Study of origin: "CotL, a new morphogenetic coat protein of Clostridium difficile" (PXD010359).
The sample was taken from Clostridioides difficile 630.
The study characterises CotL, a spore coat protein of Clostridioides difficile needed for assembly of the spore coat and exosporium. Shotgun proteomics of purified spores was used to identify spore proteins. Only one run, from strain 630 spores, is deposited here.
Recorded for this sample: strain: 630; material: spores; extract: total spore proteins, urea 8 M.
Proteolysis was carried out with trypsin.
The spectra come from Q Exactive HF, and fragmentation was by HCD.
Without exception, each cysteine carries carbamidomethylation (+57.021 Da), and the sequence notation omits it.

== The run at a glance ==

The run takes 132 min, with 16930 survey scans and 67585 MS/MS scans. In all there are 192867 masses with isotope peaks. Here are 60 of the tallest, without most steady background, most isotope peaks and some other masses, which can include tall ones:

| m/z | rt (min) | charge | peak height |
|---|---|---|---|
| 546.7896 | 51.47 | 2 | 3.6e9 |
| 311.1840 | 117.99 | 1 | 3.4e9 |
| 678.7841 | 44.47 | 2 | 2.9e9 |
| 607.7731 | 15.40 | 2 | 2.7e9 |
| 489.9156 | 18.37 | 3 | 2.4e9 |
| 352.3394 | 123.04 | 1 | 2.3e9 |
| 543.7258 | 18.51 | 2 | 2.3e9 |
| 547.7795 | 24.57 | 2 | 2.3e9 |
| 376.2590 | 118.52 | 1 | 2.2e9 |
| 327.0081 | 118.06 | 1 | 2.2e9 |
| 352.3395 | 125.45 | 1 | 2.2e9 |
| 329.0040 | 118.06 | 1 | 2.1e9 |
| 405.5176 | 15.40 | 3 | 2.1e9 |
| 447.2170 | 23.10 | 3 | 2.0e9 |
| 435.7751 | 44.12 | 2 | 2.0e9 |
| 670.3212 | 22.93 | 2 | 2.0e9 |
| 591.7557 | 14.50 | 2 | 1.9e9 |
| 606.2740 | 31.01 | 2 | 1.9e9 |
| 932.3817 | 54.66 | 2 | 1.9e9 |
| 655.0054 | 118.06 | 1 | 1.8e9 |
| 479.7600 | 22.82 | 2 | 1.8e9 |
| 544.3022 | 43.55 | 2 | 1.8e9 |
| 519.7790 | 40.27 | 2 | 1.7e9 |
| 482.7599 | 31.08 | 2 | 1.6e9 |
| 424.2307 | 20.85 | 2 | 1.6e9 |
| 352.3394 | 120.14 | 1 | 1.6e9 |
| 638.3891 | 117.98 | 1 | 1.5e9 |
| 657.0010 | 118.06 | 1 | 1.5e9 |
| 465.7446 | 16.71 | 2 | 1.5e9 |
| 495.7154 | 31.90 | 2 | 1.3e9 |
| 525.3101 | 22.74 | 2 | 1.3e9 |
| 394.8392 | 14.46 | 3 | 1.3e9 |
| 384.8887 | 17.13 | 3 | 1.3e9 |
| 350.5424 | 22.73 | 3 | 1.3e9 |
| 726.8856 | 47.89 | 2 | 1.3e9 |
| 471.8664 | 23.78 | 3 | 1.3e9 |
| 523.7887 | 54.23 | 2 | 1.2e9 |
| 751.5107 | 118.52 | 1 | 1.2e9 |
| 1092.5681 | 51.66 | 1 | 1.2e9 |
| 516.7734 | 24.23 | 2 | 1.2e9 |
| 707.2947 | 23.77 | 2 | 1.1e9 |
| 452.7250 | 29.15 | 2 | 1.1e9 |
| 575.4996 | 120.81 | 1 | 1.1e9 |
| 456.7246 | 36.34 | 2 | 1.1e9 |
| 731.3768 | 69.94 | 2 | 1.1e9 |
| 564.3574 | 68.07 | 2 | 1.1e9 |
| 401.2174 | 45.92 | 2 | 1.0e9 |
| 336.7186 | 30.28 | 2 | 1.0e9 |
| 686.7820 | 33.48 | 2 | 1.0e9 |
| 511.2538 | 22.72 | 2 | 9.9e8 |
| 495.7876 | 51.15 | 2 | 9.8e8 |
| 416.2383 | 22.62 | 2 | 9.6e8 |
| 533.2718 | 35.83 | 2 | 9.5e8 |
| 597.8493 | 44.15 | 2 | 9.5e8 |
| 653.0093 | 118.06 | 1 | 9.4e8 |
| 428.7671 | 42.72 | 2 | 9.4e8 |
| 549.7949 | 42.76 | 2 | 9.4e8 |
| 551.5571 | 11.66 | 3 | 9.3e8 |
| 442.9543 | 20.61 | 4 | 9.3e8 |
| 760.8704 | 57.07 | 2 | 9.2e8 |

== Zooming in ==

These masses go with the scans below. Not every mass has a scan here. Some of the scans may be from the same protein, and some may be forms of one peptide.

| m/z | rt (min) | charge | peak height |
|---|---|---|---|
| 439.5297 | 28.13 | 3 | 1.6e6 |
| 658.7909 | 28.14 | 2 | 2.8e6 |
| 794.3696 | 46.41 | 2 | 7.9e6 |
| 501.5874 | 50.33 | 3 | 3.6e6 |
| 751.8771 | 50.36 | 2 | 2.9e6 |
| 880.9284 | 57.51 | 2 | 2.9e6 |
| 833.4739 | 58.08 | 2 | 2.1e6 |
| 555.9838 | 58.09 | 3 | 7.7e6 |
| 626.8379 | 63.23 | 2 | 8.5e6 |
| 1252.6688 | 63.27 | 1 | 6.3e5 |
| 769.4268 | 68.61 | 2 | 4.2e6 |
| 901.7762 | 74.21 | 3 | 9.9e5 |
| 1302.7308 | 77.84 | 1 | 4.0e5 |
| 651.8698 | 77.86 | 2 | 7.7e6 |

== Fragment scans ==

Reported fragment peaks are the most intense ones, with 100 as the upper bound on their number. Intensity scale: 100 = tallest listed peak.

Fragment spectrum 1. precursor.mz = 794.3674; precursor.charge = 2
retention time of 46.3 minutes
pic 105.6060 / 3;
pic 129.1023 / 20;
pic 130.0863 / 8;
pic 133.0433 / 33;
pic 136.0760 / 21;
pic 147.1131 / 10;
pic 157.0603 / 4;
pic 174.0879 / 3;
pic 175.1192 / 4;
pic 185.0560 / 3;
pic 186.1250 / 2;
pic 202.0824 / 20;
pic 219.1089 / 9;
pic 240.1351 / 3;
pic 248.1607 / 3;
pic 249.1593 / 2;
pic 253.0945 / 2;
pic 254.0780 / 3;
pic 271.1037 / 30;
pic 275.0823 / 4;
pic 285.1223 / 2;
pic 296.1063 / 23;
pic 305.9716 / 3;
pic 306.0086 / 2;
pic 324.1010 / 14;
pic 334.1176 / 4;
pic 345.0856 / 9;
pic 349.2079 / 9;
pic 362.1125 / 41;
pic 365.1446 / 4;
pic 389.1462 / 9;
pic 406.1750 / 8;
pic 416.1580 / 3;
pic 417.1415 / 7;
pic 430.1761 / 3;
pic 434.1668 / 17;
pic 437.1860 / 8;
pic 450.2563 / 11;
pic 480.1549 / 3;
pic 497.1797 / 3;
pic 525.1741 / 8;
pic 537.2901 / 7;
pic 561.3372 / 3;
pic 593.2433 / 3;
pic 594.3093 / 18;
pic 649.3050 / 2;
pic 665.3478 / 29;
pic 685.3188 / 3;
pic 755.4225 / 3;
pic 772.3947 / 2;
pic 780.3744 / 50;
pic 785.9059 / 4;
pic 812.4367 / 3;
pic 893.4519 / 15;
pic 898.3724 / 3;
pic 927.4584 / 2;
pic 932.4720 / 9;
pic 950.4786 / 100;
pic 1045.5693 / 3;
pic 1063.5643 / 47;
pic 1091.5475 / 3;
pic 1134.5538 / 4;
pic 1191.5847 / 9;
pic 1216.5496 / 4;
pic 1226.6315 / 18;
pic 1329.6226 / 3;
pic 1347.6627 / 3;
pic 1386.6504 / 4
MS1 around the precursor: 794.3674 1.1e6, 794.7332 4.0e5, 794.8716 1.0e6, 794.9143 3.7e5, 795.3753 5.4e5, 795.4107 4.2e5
Plausible peptides:
- SNCYLGIDAGSTTTK, probability 99%
Fragment annotation: 129.1023: y1-H2O | 130.0863: y1-NH3 | 133.0433: immonium C(cam) | 136.0760: immonium Y | 147.1131: y1 | 174.0879: a2 | 185.0560: b2-NH3 | 202.0824: b2 | 248.1607: y2 | 275.0823: internal NC | 296.1063: internal CY-CO | 324.1010: internal CY | 334.1176: a3 | 345.0856: b3-NH3 | 349.2079: y3 | 362.1125: b3 | 437.1860: internal CYL | 450.2563: y4 | 497.1797: a4 | 525.1741: b4 | 537.2901: y5 | 594.3093: y6 | 665.3478: y7 | 685.3188: y13-NH3(2+) | 780.3744: y8 | 893.4519: y9 | 932.4720: y10-H2O | 950.4786: y10 | 1063.5643: y11 | 1226.6315: y12 | 1386.6504: y13

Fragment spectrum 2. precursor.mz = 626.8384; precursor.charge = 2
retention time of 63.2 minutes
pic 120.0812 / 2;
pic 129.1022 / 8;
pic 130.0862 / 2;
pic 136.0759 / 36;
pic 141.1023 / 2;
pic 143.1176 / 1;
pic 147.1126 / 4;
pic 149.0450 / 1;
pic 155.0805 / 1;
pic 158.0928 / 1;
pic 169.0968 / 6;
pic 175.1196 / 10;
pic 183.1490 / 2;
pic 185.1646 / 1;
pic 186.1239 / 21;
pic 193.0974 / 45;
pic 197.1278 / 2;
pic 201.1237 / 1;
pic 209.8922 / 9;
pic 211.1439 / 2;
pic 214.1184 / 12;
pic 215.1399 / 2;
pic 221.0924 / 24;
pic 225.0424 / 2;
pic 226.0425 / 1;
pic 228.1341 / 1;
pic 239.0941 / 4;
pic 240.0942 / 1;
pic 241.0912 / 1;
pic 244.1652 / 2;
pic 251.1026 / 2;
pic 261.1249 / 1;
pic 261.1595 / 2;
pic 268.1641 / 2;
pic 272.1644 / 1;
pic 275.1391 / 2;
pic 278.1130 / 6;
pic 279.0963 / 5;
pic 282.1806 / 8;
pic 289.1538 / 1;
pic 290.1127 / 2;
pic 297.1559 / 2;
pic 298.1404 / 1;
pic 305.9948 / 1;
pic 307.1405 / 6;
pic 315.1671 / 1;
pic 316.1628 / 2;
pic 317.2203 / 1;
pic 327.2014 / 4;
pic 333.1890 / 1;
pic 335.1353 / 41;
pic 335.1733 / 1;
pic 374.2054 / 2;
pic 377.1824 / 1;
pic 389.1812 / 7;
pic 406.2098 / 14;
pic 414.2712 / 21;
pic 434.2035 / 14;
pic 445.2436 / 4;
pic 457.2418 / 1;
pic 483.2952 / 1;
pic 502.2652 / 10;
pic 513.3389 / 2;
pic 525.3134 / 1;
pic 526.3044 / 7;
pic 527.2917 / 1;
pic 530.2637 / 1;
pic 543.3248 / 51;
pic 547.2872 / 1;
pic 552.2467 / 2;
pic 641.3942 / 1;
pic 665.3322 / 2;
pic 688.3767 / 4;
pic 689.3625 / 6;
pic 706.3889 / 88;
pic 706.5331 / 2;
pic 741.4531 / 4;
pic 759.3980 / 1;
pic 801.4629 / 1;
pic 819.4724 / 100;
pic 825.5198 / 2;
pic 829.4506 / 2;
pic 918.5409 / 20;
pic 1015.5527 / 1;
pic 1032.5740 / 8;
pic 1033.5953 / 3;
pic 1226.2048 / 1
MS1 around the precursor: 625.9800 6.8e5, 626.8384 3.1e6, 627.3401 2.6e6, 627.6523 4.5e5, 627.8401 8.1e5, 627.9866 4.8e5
Plausible peptides:
- GYNVIYPIASR, probability 99%
Fragment annotation: 136.0759: immonium Y | 158.0928: y1-NH3 | 175.1196: y1 | 183.1490: internal PI-CO | 186.1239: internal NV-CO | 193.0974: a2 | 211.1439: internal PI | 214.1184: internal NV | 221.0924: b2 | 261.1249: internal YP | 272.1644: y5(2+) | 278.1130: internal YN | 282.1806: internal PIA | 307.1405: a3 | 316.1628: y3-NH3 | 327.2014: internal NVI | 333.1890: y3 | 335.1353: b3 | 374.2054: internal IYP | 377.1824: internal YNV | 406.2098: a4 | 434.2035: b4 | 445.2436: internal YPIA | 525.3134: y5-H2O | 530.2637: b5-NH3 | 543.3248: y5 | 547.2872: b5 | 688.3767: y6-H2O | 689.3625: y6-NH3 | 706.3889: y6 | 801.4629: y7-H2O | 819.4724: y7 | 918.5409: y8 | 1015.5527: y9-NH3

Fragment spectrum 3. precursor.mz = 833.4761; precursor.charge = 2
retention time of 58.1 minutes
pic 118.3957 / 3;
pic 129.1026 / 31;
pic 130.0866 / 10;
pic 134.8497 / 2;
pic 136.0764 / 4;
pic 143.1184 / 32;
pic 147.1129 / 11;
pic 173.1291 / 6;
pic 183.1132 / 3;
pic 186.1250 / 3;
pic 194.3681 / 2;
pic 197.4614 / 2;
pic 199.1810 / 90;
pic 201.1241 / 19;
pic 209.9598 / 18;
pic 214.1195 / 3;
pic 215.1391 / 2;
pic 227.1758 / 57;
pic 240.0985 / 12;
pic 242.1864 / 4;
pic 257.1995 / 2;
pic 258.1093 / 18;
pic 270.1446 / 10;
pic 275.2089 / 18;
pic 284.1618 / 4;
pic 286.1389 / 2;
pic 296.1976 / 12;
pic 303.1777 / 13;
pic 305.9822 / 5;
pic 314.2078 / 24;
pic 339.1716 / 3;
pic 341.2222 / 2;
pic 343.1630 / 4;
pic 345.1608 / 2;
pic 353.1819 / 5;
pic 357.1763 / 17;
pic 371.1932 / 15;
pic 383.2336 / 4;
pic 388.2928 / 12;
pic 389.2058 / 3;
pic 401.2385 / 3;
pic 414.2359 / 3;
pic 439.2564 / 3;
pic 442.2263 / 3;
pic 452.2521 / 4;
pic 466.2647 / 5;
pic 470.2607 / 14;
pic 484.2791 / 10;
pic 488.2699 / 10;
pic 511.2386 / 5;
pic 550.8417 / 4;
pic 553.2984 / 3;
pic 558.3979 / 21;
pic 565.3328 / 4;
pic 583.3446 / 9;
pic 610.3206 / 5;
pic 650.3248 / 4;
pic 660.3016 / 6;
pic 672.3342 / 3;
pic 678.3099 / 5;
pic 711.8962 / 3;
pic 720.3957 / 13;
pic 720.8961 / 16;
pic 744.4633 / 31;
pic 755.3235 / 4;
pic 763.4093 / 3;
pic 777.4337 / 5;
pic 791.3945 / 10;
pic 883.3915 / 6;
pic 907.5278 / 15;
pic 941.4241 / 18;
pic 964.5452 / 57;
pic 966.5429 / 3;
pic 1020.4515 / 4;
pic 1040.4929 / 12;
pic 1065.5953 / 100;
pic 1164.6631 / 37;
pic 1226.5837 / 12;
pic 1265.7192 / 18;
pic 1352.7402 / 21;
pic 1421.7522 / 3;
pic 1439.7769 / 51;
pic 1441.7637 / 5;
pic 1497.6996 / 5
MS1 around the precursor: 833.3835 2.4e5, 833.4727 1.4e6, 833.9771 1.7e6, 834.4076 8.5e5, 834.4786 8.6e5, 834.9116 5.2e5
Plausible peptides:
- ILSSTVTGYGEGLIKK, probability 99%
Fragment annotation: 129.1026: y1-H2O | 130.0866: y1-NH3 | 136.0764: immonium Y | 147.1129: y1 | 173.1291: internal LS-CO | 183.1132: internal LS-H2O | 199.1810: a2 | 201.1241: internal LS | 227.1758: b2 | 242.1864: internal IK | 257.1995: y2-H2O | 275.2089: y2 | 296.1976: b3-H2O | 314.2078: b3 | 357.1763: internal GEGL | 383.2336: b4-H2O | 388.2928: y3 | 389.2058: internal LSST | 401.2385: b4 | 484.2791: b5-H2O | 558.3979: y5 | 583.3446: b6-H2O | 720.3957: y14(2+) | 720.8961: y14(2+) isotope | 744.4633: y7 | 907.5278: y8 | 964.5452: y9 | 1065.5953: y10 | 1164.6631: y11 | 1265.7192: y12 | 1352.7402: y13 | 1439.7769: y14

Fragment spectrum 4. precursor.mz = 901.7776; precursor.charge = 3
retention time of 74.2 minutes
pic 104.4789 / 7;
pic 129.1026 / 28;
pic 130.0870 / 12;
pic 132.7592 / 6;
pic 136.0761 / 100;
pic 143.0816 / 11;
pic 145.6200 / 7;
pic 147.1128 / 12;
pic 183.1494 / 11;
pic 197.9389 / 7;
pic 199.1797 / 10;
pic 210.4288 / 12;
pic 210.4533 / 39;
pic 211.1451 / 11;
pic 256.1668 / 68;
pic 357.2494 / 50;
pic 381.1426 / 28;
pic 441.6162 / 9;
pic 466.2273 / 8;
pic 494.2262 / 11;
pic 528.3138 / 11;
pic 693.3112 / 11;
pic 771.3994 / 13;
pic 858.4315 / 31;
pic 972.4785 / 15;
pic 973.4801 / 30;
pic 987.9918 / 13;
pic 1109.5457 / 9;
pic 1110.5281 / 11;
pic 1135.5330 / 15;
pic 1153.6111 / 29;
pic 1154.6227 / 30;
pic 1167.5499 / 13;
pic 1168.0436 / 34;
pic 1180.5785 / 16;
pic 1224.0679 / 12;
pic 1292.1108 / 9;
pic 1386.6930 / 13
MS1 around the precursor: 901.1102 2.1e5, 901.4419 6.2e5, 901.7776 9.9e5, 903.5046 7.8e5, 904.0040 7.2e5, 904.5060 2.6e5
Plausible peptides:
- AALIDEDGRLVYSYYNSNEGNPLK via the M+2 peak, probability 99%
Fragment annotation: 129.1026: y1-H2O | 130.0870: y1-NH3 | 136.0761: immonium Y | 143.0816: b2 | 147.1128: y1 | 183.1494: internal PL-CO | 211.1451: internal PL | 256.1668: b3 | 357.2494: y3 | 528.3138: y5 | 693.3112: y12(2+) | 771.3994: y7 | 858.4315: y8 | 972.4785: y9 | 973.4801: y9 isotope | 1135.5330: y10 | 1153.6111: b11 | 1154.6227: b11 isotope | 1386.6930: b13-NH3

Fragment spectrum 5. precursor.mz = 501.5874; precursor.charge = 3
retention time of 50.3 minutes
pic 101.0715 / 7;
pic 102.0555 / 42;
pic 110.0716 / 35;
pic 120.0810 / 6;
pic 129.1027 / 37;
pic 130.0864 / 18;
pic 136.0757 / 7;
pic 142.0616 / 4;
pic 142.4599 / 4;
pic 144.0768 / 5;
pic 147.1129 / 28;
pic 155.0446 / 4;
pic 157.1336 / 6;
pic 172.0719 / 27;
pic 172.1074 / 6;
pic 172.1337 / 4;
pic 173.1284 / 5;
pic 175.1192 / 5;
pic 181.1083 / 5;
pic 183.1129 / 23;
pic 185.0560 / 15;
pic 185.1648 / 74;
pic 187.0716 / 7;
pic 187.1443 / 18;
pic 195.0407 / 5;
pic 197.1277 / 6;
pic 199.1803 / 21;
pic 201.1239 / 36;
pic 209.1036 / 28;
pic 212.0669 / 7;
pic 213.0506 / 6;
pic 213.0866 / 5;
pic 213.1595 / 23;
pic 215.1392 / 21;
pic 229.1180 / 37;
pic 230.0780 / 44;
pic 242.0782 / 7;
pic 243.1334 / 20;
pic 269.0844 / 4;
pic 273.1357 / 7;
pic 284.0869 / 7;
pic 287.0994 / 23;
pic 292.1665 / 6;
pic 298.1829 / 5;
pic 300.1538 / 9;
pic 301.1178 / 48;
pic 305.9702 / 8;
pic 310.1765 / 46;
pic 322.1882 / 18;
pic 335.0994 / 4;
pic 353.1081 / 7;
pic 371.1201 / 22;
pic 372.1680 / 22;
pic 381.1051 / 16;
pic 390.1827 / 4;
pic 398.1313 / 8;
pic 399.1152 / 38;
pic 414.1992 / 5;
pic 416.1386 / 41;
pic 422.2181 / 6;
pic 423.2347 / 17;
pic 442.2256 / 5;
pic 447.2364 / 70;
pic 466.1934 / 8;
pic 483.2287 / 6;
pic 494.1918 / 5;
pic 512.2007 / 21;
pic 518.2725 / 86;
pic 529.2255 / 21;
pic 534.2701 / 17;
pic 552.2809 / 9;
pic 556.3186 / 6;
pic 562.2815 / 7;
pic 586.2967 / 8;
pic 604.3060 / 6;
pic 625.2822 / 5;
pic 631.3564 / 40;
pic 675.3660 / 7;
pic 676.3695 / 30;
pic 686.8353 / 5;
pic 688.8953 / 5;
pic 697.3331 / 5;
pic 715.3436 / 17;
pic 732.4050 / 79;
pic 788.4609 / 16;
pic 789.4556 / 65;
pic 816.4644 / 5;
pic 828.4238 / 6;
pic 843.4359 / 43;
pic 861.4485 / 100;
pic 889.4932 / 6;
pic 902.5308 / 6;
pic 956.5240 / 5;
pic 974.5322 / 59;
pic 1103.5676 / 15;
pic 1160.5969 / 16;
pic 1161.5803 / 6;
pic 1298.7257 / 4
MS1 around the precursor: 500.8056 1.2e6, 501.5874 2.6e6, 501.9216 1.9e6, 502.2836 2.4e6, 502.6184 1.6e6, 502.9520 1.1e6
Plausible peptides:
- IDNGEIETIAHYK, probability 99%
Fragment annotation: 102.0555: immonium E | 110.0716: immonium H | 129.1027: y1-H2O | 130.0864: y1-NH3 | 136.0757: immonium Y | 144.0768: internal NG-CO | 147.1129: y1 | 172.0719: internal NG | 181.1083: internal AH-CO | 187.0716: internal GE | 187.1443: internal TI-CO | 197.1277: internal TI-H2O | 201.1239: a2 | 209.1036: internal AH | 215.1392: internal TI | 229.1180: b2 | 230.0780: internal DN | 243.1334: internal EI | 287.0994: internal DNG | 292.1665: y2-H2O | 300.1538: internal GEI | 310.1765: y2 | 322.1882: internal IAH | 372.1680: internal AHY | 414.1992: internal NGEI | 416.1386: internal DNGE | 422.2181: y7-H2O(2+) | 423.2347: internal TIAH | 447.2364: y3 | 512.2007: b5-NH3 | 518.2725: y4 | 529.2255: b5 | 625.2822: b6-NH3 | 631.3564: y5 | 732.4050: y6 | 843.4359: y7-H2O | 861.4485: y7 | 956.5240: y8-H2O | 974.5322: y8 | 1103.5676: y9 | 1160.5969: y10

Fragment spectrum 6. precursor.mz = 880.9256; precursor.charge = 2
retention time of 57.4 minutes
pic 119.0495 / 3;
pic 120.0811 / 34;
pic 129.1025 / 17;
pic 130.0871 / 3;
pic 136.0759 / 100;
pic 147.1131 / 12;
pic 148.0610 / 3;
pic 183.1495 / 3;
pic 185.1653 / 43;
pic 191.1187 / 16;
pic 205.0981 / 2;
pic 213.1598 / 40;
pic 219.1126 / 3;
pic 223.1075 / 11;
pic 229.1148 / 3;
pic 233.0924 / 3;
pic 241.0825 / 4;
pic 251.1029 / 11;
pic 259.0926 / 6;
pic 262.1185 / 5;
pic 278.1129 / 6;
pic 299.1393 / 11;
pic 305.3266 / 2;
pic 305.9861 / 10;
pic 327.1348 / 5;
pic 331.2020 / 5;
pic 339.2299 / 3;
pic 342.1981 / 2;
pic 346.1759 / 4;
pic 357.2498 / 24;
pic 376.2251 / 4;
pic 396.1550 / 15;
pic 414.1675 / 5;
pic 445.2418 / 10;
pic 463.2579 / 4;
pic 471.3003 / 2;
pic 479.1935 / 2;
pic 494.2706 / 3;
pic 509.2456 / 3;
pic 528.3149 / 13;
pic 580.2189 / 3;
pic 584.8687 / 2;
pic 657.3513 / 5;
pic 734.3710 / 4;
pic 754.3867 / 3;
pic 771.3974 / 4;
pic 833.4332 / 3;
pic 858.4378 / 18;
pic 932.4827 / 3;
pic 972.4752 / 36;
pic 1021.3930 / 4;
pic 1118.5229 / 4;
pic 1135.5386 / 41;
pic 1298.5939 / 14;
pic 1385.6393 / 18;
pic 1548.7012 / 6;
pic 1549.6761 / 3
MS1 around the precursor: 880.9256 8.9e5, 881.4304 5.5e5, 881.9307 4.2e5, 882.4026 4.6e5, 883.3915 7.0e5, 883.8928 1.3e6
Plausible peptides:
- LVYSYYNSNEGNPLK, probability 99%
Fragment annotation: 129.1025: y1-H2O | 130.0871: y1-NH3 | 136.0759: immonium Y | 147.1131: y1 | 185.1653: a2 | 213.1598: b2 | 223.1075: internal YS-CO | 233.0924: internal YS-H2O | 251.1029: internal YS | 278.1129: internal YN | 299.1393: internal YY-CO | 327.1348: internal YY | 357.2498: y3 | 376.2251: b3 | 396.1550: internal YSY-H2O | 414.1675: internal YSY | 445.2418: b4-H2O | 463.2579: b4 | 471.3003: y4 | 528.3149: y5 | 657.3513: y6 | 754.3867: y7-NH3 | 771.3974: y7 | 858.4378: y8 | 972.4752: y9 | 1118.5229: y10-NH3 | 1135.5386: y10 | 1298.5939: y11 | 1385.6393: y12 | 1548.7012: y13

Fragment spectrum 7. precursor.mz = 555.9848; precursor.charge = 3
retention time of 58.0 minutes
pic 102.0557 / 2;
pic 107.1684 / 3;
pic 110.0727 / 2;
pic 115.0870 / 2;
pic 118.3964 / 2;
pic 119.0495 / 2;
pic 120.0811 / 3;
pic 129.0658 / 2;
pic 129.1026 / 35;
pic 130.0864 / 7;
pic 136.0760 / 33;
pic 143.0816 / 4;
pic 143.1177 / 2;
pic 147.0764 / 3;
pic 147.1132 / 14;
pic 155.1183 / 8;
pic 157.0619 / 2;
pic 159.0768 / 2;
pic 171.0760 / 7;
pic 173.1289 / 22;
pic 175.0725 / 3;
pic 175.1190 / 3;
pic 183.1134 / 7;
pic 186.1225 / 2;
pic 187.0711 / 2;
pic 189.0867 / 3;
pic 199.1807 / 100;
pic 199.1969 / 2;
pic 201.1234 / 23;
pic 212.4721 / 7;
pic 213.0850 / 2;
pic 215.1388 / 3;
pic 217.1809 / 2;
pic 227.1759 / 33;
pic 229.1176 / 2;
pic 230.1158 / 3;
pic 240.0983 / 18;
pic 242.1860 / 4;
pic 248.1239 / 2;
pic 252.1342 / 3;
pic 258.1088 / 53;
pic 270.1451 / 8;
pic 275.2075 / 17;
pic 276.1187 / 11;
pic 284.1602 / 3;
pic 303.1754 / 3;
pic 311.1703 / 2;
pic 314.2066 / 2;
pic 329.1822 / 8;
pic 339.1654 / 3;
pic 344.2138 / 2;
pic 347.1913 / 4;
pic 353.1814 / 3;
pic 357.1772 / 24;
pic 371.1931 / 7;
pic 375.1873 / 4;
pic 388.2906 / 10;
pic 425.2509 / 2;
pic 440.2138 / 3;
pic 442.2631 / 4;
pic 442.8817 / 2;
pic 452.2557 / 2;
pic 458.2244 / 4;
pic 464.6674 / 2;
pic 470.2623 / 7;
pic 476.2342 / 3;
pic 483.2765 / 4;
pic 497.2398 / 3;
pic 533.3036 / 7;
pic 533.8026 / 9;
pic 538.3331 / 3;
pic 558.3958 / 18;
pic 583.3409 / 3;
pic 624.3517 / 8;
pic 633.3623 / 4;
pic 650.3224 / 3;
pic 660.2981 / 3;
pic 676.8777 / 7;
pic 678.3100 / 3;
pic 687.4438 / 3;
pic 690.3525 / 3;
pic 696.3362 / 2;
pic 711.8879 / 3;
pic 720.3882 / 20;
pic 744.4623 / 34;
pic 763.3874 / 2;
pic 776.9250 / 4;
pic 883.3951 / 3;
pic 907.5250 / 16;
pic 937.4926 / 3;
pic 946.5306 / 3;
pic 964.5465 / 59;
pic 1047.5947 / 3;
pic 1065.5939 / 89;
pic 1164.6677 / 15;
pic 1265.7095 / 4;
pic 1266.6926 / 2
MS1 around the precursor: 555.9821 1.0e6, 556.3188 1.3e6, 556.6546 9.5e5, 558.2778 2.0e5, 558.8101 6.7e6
Same neutral mass as scan 3, at another charge and at about the same time. Shared peaks include scan 3's y5, y7, y8, y9, y10, y11, y12 and y14(2+).
Plausible peptides:
- ILSSTVTGYGEGLIKK, probability 99%
Fragment annotation: 102.0557: immonium E | 129.1026: y1-H2O | 130.0864: y1-NH3 | 136.0760: immonium Y | 147.0764: internal SS-CO | 147.1132: y1 | 157.0619: internal SS-H2O | 159.0768: internal TG | 171.0760: internal ST-H2O | 173.1289: internal LS-CO | 175.0725: internal SS | 183.1134: internal LS-H2O | 187.0711: internal GE | 189.0867: internal ST | 199.1807: a2 | 201.1234: internal LS | 227.1759: b2 | 242.1860: internal IK | 258.1088: internal SST-H2O | 275.2075: y2 | 276.1187: internal SST | 314.2066: b3 | 357.1772: internal GEGL | 375.1873: internal SSTV | 388.2906: y3 | 533.3036: y10(2+) | 533.8026: y10(2+) isotope | 558.3958: y5 | 583.3409: b6-H2O | 624.3517: y12-H2O(2+) | 633.3623: y12(2+) | 676.8777: y13(2+) | 687.4438: y6 | 711.8879: y14-NH3(2+) | 720.3882: y14(2+) | 744.4623: y7 | 776.9250: y15(2+) | 907.5250: y8 | 946.5306: y9-H2O | 964.5465: y9 | 1047.5947: y10-H2O | 1065.5939: y10 | 1164.6677: y11 | 1265.7095: y12

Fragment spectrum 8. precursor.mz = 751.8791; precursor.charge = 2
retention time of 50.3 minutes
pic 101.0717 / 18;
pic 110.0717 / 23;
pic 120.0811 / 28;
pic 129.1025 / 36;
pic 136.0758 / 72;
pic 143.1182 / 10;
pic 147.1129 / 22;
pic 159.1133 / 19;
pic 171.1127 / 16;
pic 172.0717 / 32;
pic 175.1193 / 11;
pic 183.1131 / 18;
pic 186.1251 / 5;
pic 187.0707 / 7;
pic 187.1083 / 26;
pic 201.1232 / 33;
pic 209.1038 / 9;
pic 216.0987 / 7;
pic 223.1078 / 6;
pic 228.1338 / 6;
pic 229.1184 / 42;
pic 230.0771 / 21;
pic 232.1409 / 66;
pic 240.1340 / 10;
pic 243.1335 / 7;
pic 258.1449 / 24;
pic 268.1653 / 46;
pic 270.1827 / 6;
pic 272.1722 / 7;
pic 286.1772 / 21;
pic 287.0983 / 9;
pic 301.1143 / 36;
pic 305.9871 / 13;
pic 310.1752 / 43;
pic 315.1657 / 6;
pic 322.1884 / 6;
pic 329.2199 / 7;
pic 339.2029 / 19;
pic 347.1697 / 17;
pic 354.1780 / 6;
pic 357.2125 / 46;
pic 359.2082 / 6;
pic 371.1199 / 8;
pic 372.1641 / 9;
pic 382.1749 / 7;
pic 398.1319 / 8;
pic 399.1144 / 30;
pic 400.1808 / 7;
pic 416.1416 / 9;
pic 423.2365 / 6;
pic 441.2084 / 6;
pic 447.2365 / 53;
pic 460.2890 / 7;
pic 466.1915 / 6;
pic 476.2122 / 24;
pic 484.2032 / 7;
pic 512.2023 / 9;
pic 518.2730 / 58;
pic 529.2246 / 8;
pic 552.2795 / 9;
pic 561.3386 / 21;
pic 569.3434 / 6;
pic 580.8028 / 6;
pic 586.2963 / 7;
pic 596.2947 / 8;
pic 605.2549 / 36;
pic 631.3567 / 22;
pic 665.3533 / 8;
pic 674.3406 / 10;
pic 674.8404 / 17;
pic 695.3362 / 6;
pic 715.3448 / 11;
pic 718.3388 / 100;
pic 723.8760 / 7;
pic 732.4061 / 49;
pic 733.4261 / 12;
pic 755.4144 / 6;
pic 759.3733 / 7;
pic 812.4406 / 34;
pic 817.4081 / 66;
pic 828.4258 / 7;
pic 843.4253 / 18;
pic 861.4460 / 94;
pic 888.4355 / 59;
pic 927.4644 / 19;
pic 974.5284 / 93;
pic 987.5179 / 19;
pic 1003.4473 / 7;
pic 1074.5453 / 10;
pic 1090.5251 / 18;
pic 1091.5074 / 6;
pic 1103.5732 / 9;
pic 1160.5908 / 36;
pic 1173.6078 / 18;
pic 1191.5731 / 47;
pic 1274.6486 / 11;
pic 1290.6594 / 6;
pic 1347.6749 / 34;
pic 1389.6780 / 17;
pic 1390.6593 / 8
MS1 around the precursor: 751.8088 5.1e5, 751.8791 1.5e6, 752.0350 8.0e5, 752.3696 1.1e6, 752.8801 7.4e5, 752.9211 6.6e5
Same neutral mass as scan 5, at another charge and at about the same time. Recurring here: scan 5's y3, y4, y5, y6, y7, y8, y9 and y10.
Plausible peptides:
- IDNGEIETIAHYK, probability 99%
Fragment annotation: 110.0717: immonium H | 129.1025: y1-H2O | 136.0758: immonium Y | 147.1129: y1 | 201.1232: a2 | 229.1184: b2 | 268.1653: internal TIA-H2O | 286.1772: internal TIA | 287.0983: internal DNG | 301.1143: internal NGE | 310.1752: y2 | 315.1657: a3 | 322.1884: internal IAH | 372.1641: internal AHY | 382.1749: b4-H2O | 400.1808: b4 | 416.1416: internal DNGE | 423.2365: internal TIAH | 447.2365: y3 | 512.2023: b5-NH3 | 518.2730: y4 | 529.2246: b5 | 580.8028: y10(2+) | 631.3567: y5 | 695.3362: y12(2+) | 732.4061: y6 | 843.4253: y7-H2O | 861.4460: y7 | 974.5284: y8 | 1103.5732: y9 | 1160.5908: y10 | 1274.6486: y11 | 1389.6780: y12

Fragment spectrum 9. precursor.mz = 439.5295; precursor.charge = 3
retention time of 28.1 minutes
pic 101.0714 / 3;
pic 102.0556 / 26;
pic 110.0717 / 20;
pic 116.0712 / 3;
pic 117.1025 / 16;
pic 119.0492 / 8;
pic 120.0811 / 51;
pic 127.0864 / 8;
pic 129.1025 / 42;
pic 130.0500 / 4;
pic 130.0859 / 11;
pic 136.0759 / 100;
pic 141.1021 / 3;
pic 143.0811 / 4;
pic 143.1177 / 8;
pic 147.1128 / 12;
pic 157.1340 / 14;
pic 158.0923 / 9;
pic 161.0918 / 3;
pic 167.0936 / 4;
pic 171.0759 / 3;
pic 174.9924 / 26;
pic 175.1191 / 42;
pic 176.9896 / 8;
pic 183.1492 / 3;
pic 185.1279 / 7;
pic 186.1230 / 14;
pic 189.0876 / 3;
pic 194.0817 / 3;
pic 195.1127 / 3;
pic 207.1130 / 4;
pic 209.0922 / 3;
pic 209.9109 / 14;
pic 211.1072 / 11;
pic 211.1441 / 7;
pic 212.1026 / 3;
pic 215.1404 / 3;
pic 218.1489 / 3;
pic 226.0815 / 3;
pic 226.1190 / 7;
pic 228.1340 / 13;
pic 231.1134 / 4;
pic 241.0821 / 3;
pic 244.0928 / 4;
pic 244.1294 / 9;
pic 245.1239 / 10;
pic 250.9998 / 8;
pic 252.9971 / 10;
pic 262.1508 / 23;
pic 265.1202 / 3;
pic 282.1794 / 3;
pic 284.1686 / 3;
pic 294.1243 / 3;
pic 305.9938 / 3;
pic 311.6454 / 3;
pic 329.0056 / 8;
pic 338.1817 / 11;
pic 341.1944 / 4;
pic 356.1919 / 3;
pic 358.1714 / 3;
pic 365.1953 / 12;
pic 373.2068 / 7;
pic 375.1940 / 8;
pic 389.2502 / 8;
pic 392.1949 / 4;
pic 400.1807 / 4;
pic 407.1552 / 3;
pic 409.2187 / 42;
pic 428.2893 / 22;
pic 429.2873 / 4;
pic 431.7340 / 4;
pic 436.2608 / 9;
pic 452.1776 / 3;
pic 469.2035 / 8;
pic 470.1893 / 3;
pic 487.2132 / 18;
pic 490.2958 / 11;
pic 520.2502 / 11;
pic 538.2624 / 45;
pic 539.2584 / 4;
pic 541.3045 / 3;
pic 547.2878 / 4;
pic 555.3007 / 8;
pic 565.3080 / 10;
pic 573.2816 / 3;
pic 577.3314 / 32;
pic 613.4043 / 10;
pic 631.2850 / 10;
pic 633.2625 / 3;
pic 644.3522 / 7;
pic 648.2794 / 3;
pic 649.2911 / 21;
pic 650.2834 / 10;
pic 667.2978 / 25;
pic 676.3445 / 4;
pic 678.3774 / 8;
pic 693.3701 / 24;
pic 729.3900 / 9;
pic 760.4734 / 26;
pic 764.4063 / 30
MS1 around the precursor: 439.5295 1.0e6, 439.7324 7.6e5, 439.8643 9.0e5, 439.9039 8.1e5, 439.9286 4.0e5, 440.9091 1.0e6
Plausible peptides:
- DKNEYEEFSR, probability 98%
Fragment annotation: 102.0556: immonium E | 120.0811: immonium F | 136.0759: immonium Y | 158.0923: y1-NH3 | 171.0759: b3-NH3(2+) | 175.1191: y1 | 226.1190: b2-H2O | 244.1294: b2 | 245.1239: y2-NH3 | 262.1508: y2 | 358.1714: b3 | 392.1949: y3-NH3 | 407.1552: internal NEY | 409.2187: y3 | 469.2035: b4-H2O | 470.1893: b4-NH3 | 487.2132: b4 | 520.2502: y4-H2O | 538.2624: y4 | 649.2911: y5-H2O | 650.2834: b5 | 667.2978: y5

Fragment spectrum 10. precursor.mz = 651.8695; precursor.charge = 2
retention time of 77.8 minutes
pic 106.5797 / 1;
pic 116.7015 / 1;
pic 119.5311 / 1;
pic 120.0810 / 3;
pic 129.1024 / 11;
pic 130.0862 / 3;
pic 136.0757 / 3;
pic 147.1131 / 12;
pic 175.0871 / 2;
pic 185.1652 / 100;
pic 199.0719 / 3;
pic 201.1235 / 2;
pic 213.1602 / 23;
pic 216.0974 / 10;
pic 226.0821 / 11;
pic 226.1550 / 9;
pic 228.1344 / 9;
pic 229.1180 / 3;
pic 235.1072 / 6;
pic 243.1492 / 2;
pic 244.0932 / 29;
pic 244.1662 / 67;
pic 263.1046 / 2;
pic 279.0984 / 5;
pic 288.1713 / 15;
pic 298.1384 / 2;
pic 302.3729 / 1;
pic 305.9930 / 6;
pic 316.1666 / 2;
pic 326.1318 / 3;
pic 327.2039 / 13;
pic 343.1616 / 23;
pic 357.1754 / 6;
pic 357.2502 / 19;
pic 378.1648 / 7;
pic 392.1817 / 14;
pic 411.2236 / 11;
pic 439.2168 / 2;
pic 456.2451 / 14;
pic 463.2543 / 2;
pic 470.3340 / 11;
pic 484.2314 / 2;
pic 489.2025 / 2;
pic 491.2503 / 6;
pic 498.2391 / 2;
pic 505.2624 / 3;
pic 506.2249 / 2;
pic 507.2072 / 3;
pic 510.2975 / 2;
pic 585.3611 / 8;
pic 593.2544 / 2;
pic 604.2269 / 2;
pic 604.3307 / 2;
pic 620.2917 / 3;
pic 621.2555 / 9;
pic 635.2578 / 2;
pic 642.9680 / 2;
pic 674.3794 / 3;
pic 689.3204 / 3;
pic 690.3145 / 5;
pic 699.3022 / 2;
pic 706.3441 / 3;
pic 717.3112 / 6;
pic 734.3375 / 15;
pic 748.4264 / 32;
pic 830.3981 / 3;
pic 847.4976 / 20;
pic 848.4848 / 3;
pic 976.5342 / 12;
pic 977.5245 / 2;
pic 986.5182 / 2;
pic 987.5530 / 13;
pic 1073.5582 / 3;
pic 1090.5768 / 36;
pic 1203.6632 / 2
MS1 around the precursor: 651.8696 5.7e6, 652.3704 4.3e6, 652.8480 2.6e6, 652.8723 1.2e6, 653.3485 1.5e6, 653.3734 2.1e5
Plausible peptides:
- VINEVYDILPK, probability 99%
Fragment annotation: 129.1024: y1-H2O | 130.0862: y1-NH3 | 136.0757: immonium Y | 147.1131: y1 | 185.1652: a2 | 201.1235: internal EV-CO | 213.1602: b2 | 216.0974: internal NE-CO | 226.0821: internal NE-H2O | 226.1550: y2-H2O | 228.1344: internal IN | 229.1180: internal EV | 244.0932: internal NE | 244.1662: y2 | 279.0984: internal YD | 327.2039: b3 | 343.1616: internal NEV | 357.1754: internal INE | 357.2502: y3 | 378.1648: internal VYD | 392.1817: internal EVY | 439.2168: b4-NH3 | 456.2451: b4 | 470.3340: y4 | 491.2503: internal VYDI | 506.2249: internal NEVY | 507.2072: internal EVYD | 585.3611: y5 | 748.4264: y6 | 847.4976: y7 | 976.5342: y8 | 1073.5582: y9-NH3 | 1090.5768: y9 | 1203.6632: y10

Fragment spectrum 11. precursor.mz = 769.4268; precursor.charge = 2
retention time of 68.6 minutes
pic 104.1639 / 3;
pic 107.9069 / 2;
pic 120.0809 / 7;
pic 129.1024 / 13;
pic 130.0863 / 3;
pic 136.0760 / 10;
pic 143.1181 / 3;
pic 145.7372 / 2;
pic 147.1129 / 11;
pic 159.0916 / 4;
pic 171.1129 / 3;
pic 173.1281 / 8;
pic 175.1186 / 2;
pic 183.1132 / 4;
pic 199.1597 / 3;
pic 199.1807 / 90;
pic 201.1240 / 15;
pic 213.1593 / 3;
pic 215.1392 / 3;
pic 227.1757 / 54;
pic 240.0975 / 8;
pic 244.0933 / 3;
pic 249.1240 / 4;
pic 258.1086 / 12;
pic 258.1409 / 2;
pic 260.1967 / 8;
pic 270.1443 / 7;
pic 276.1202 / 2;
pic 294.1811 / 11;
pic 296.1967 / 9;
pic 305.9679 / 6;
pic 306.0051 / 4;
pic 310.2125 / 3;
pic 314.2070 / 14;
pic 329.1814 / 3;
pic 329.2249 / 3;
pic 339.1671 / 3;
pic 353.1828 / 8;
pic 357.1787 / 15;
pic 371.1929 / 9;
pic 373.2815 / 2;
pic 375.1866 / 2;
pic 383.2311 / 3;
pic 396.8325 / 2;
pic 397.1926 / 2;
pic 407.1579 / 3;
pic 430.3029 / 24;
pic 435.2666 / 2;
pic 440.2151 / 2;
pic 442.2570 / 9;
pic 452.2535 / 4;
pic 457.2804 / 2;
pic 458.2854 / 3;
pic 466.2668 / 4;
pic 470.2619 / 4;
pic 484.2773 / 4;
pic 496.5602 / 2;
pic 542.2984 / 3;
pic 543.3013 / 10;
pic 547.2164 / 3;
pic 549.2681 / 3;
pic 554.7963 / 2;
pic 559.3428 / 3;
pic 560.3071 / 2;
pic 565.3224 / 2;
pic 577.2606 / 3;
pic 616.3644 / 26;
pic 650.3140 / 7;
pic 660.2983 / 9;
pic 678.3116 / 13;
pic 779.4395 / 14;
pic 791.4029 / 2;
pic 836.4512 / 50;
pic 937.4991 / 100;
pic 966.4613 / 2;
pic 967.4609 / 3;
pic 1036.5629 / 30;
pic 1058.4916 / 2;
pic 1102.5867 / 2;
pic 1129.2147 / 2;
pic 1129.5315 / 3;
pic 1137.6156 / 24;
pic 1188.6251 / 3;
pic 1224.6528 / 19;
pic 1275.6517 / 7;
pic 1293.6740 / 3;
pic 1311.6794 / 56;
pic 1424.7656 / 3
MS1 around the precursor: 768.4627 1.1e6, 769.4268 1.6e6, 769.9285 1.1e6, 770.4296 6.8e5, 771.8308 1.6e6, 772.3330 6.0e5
Relative to scan 7, this peptide measures about 128.09 Da lighter. Recurring here: that scan's b2, b3 and y1. Shifted by that mass: that scan's y3 to 260.1967 (y2 here), y5 to 430.3029 (y4 here), y6 to 559.3428 (y5 here), y7 to 616.3644 (y6 here), y9 to 836.4512 (y8 here).
Plausible peptides:
- ILSSTVTGYGEGLIK, probability 99%
Fragment annotation: 129.1024: y1-H2O | 130.0863: y1-NH3 | 136.0760: immonium Y | 143.1181: internal GL-CO | 147.1129: y1 | 171.1129: internal GL | 173.1281: internal LS-CO | 183.1132: internal LS-H2O | 199.1807: a2 | 201.1240: internal LS | 227.1757: b2 | 244.0933: internal GEG | 258.1086: internal SST-H2O | 260.1967: y2 | 276.1202: internal SST | 296.1967: b3-H2O | 314.2070: b3 | 357.1787: internal GEGL | 373.2815: y3 | 375.1866: internal SSTV | 383.2311: b4-H2O | 407.1579: internal GYGE | 430.3029: y4 | 484.2773: b5-H2O | 559.3428: y5 | 560.3071: y11-H2O(2+) | 616.3644: y6 | 836.4512: y8 | 937.4991: y9 | 1036.5629: y10 | 1137.6156: y11 | 1224.6528: y12 | 1293.6740: y13-H2O | 1311.6794: y13 | 1424.7656: y14

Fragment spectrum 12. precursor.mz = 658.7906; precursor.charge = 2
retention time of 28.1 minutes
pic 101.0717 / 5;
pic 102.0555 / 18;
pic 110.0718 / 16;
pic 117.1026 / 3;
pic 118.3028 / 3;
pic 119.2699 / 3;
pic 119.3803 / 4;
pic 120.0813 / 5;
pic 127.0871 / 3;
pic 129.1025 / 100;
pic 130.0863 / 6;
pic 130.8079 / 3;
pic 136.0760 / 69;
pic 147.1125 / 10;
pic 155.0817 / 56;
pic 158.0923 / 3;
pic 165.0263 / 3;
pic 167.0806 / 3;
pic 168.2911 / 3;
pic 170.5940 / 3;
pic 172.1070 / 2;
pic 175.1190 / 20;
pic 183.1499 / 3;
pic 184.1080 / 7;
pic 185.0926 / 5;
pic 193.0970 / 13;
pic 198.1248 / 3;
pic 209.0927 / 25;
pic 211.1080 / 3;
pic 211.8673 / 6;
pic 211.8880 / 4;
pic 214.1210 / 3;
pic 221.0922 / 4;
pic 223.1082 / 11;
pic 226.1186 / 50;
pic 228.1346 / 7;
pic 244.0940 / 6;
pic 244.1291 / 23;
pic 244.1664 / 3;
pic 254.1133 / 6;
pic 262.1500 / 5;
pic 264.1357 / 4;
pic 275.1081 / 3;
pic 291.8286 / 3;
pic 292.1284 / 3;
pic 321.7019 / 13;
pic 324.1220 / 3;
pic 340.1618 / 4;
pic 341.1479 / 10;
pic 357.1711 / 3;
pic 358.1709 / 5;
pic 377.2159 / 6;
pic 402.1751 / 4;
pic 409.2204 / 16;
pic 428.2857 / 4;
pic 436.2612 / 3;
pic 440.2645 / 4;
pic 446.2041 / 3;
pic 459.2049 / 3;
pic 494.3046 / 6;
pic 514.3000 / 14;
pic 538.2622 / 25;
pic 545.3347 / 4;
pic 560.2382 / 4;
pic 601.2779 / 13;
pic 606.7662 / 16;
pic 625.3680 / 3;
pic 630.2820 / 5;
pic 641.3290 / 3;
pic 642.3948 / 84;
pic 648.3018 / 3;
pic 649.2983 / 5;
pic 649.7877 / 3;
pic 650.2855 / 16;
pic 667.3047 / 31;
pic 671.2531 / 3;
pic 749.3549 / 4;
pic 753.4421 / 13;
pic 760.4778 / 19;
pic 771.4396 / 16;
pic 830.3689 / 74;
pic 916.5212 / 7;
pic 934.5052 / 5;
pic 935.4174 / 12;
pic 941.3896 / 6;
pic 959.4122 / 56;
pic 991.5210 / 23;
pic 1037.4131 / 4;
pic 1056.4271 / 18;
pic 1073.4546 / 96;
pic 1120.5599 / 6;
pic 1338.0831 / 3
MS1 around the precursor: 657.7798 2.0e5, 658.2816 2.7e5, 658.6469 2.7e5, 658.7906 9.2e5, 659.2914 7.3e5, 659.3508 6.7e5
Same neutral mass as scan 9, at another charge and at about the same time. Shared peaks include that scan's b2, b3, y1, y2, y3, y4 and y5.
Plausible peptides:
- DKNEYEEFSR, probability 99%
Fragment annotation: 102.0555: immonium E | 120.0813: immonium F | 136.0760: immonium Y | 158.0923: y1-NH3 | 175.1190: y1 | 226.1186: b2-H2O | 244.0940: internal NE | 244.1291: b2 | 262.1500: y2 | 340.1618: b3-H2O | 341.1479: b3-NH3 | 358.1709: b3 | 409.2204: y3 | 538.2622: y4 | 601.2779: y9(2+) | 649.2983: y5-H2O | 649.7877: parent-H2O(2+) | 667.3047: y5 | 830.3689: y6 | 959.4122: y7 | 1037.4131: b8-H2O | 1056.4271: y8-NH3 | 1073.4546: y8

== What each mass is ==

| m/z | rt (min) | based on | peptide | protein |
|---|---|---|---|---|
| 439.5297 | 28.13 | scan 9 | DKNEYEEFSR | CoA enzyme activase (Q186X9) |
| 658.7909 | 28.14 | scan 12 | DKNEYEEFSR | CoA enzyme activase (Q186X9) |
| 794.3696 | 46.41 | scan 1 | SNCYLGIDAGSTTTK | CoA enzyme activase (Q186X9) |
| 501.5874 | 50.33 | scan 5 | IDNGEIETIAHYK | CoA enzyme activase (Q186X9) |
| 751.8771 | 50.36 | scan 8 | IDNGEIETIAHYK | CoA enzyme activase (Q186X9) |
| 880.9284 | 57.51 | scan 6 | LVYSYYNSNEGNPLK | CoA enzyme activase (Q186X9) |
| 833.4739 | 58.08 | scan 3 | ILSSTVTGYGEGLIKK | CoA enzyme activase (Q186X9) |
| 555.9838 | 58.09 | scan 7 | ILSSTVTGYGEGLIKK | CoA enzyme activase (Q186X9) |
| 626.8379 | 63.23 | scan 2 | GYNVIYPIASR | CoA enzyme activase (Q186X9) |
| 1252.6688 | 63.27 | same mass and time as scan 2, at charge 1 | GYNVIYPIASR | CoA enzyme activase (Q186X9) |
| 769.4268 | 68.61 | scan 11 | ILSSTVTGYGEGLIK | CoA enzyme activase (Q186X9) |
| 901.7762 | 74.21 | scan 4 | AALIDEDGRLVYSYYNSNEGNPLK via the M+2 peak | CoA enzyme activase (Q186X9) |
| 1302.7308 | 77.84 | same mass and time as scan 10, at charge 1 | VINEVYDILPK | CoA enzyme activase (Q186X9) |
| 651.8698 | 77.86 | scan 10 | VINEVYDILPK | CoA enzyme activase (Q186X9) |

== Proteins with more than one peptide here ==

- Scans 1, 2, 3, 4, 5, 6, 7, 8, 9, 10, 11 and 12: 9 peptides of CoA enzyme activase (CD630_17690, Q186X9). These scans cover residues 153-163, 292-301, 318-356, 361-371, 375-390 and 394-406 of its 1417 residues.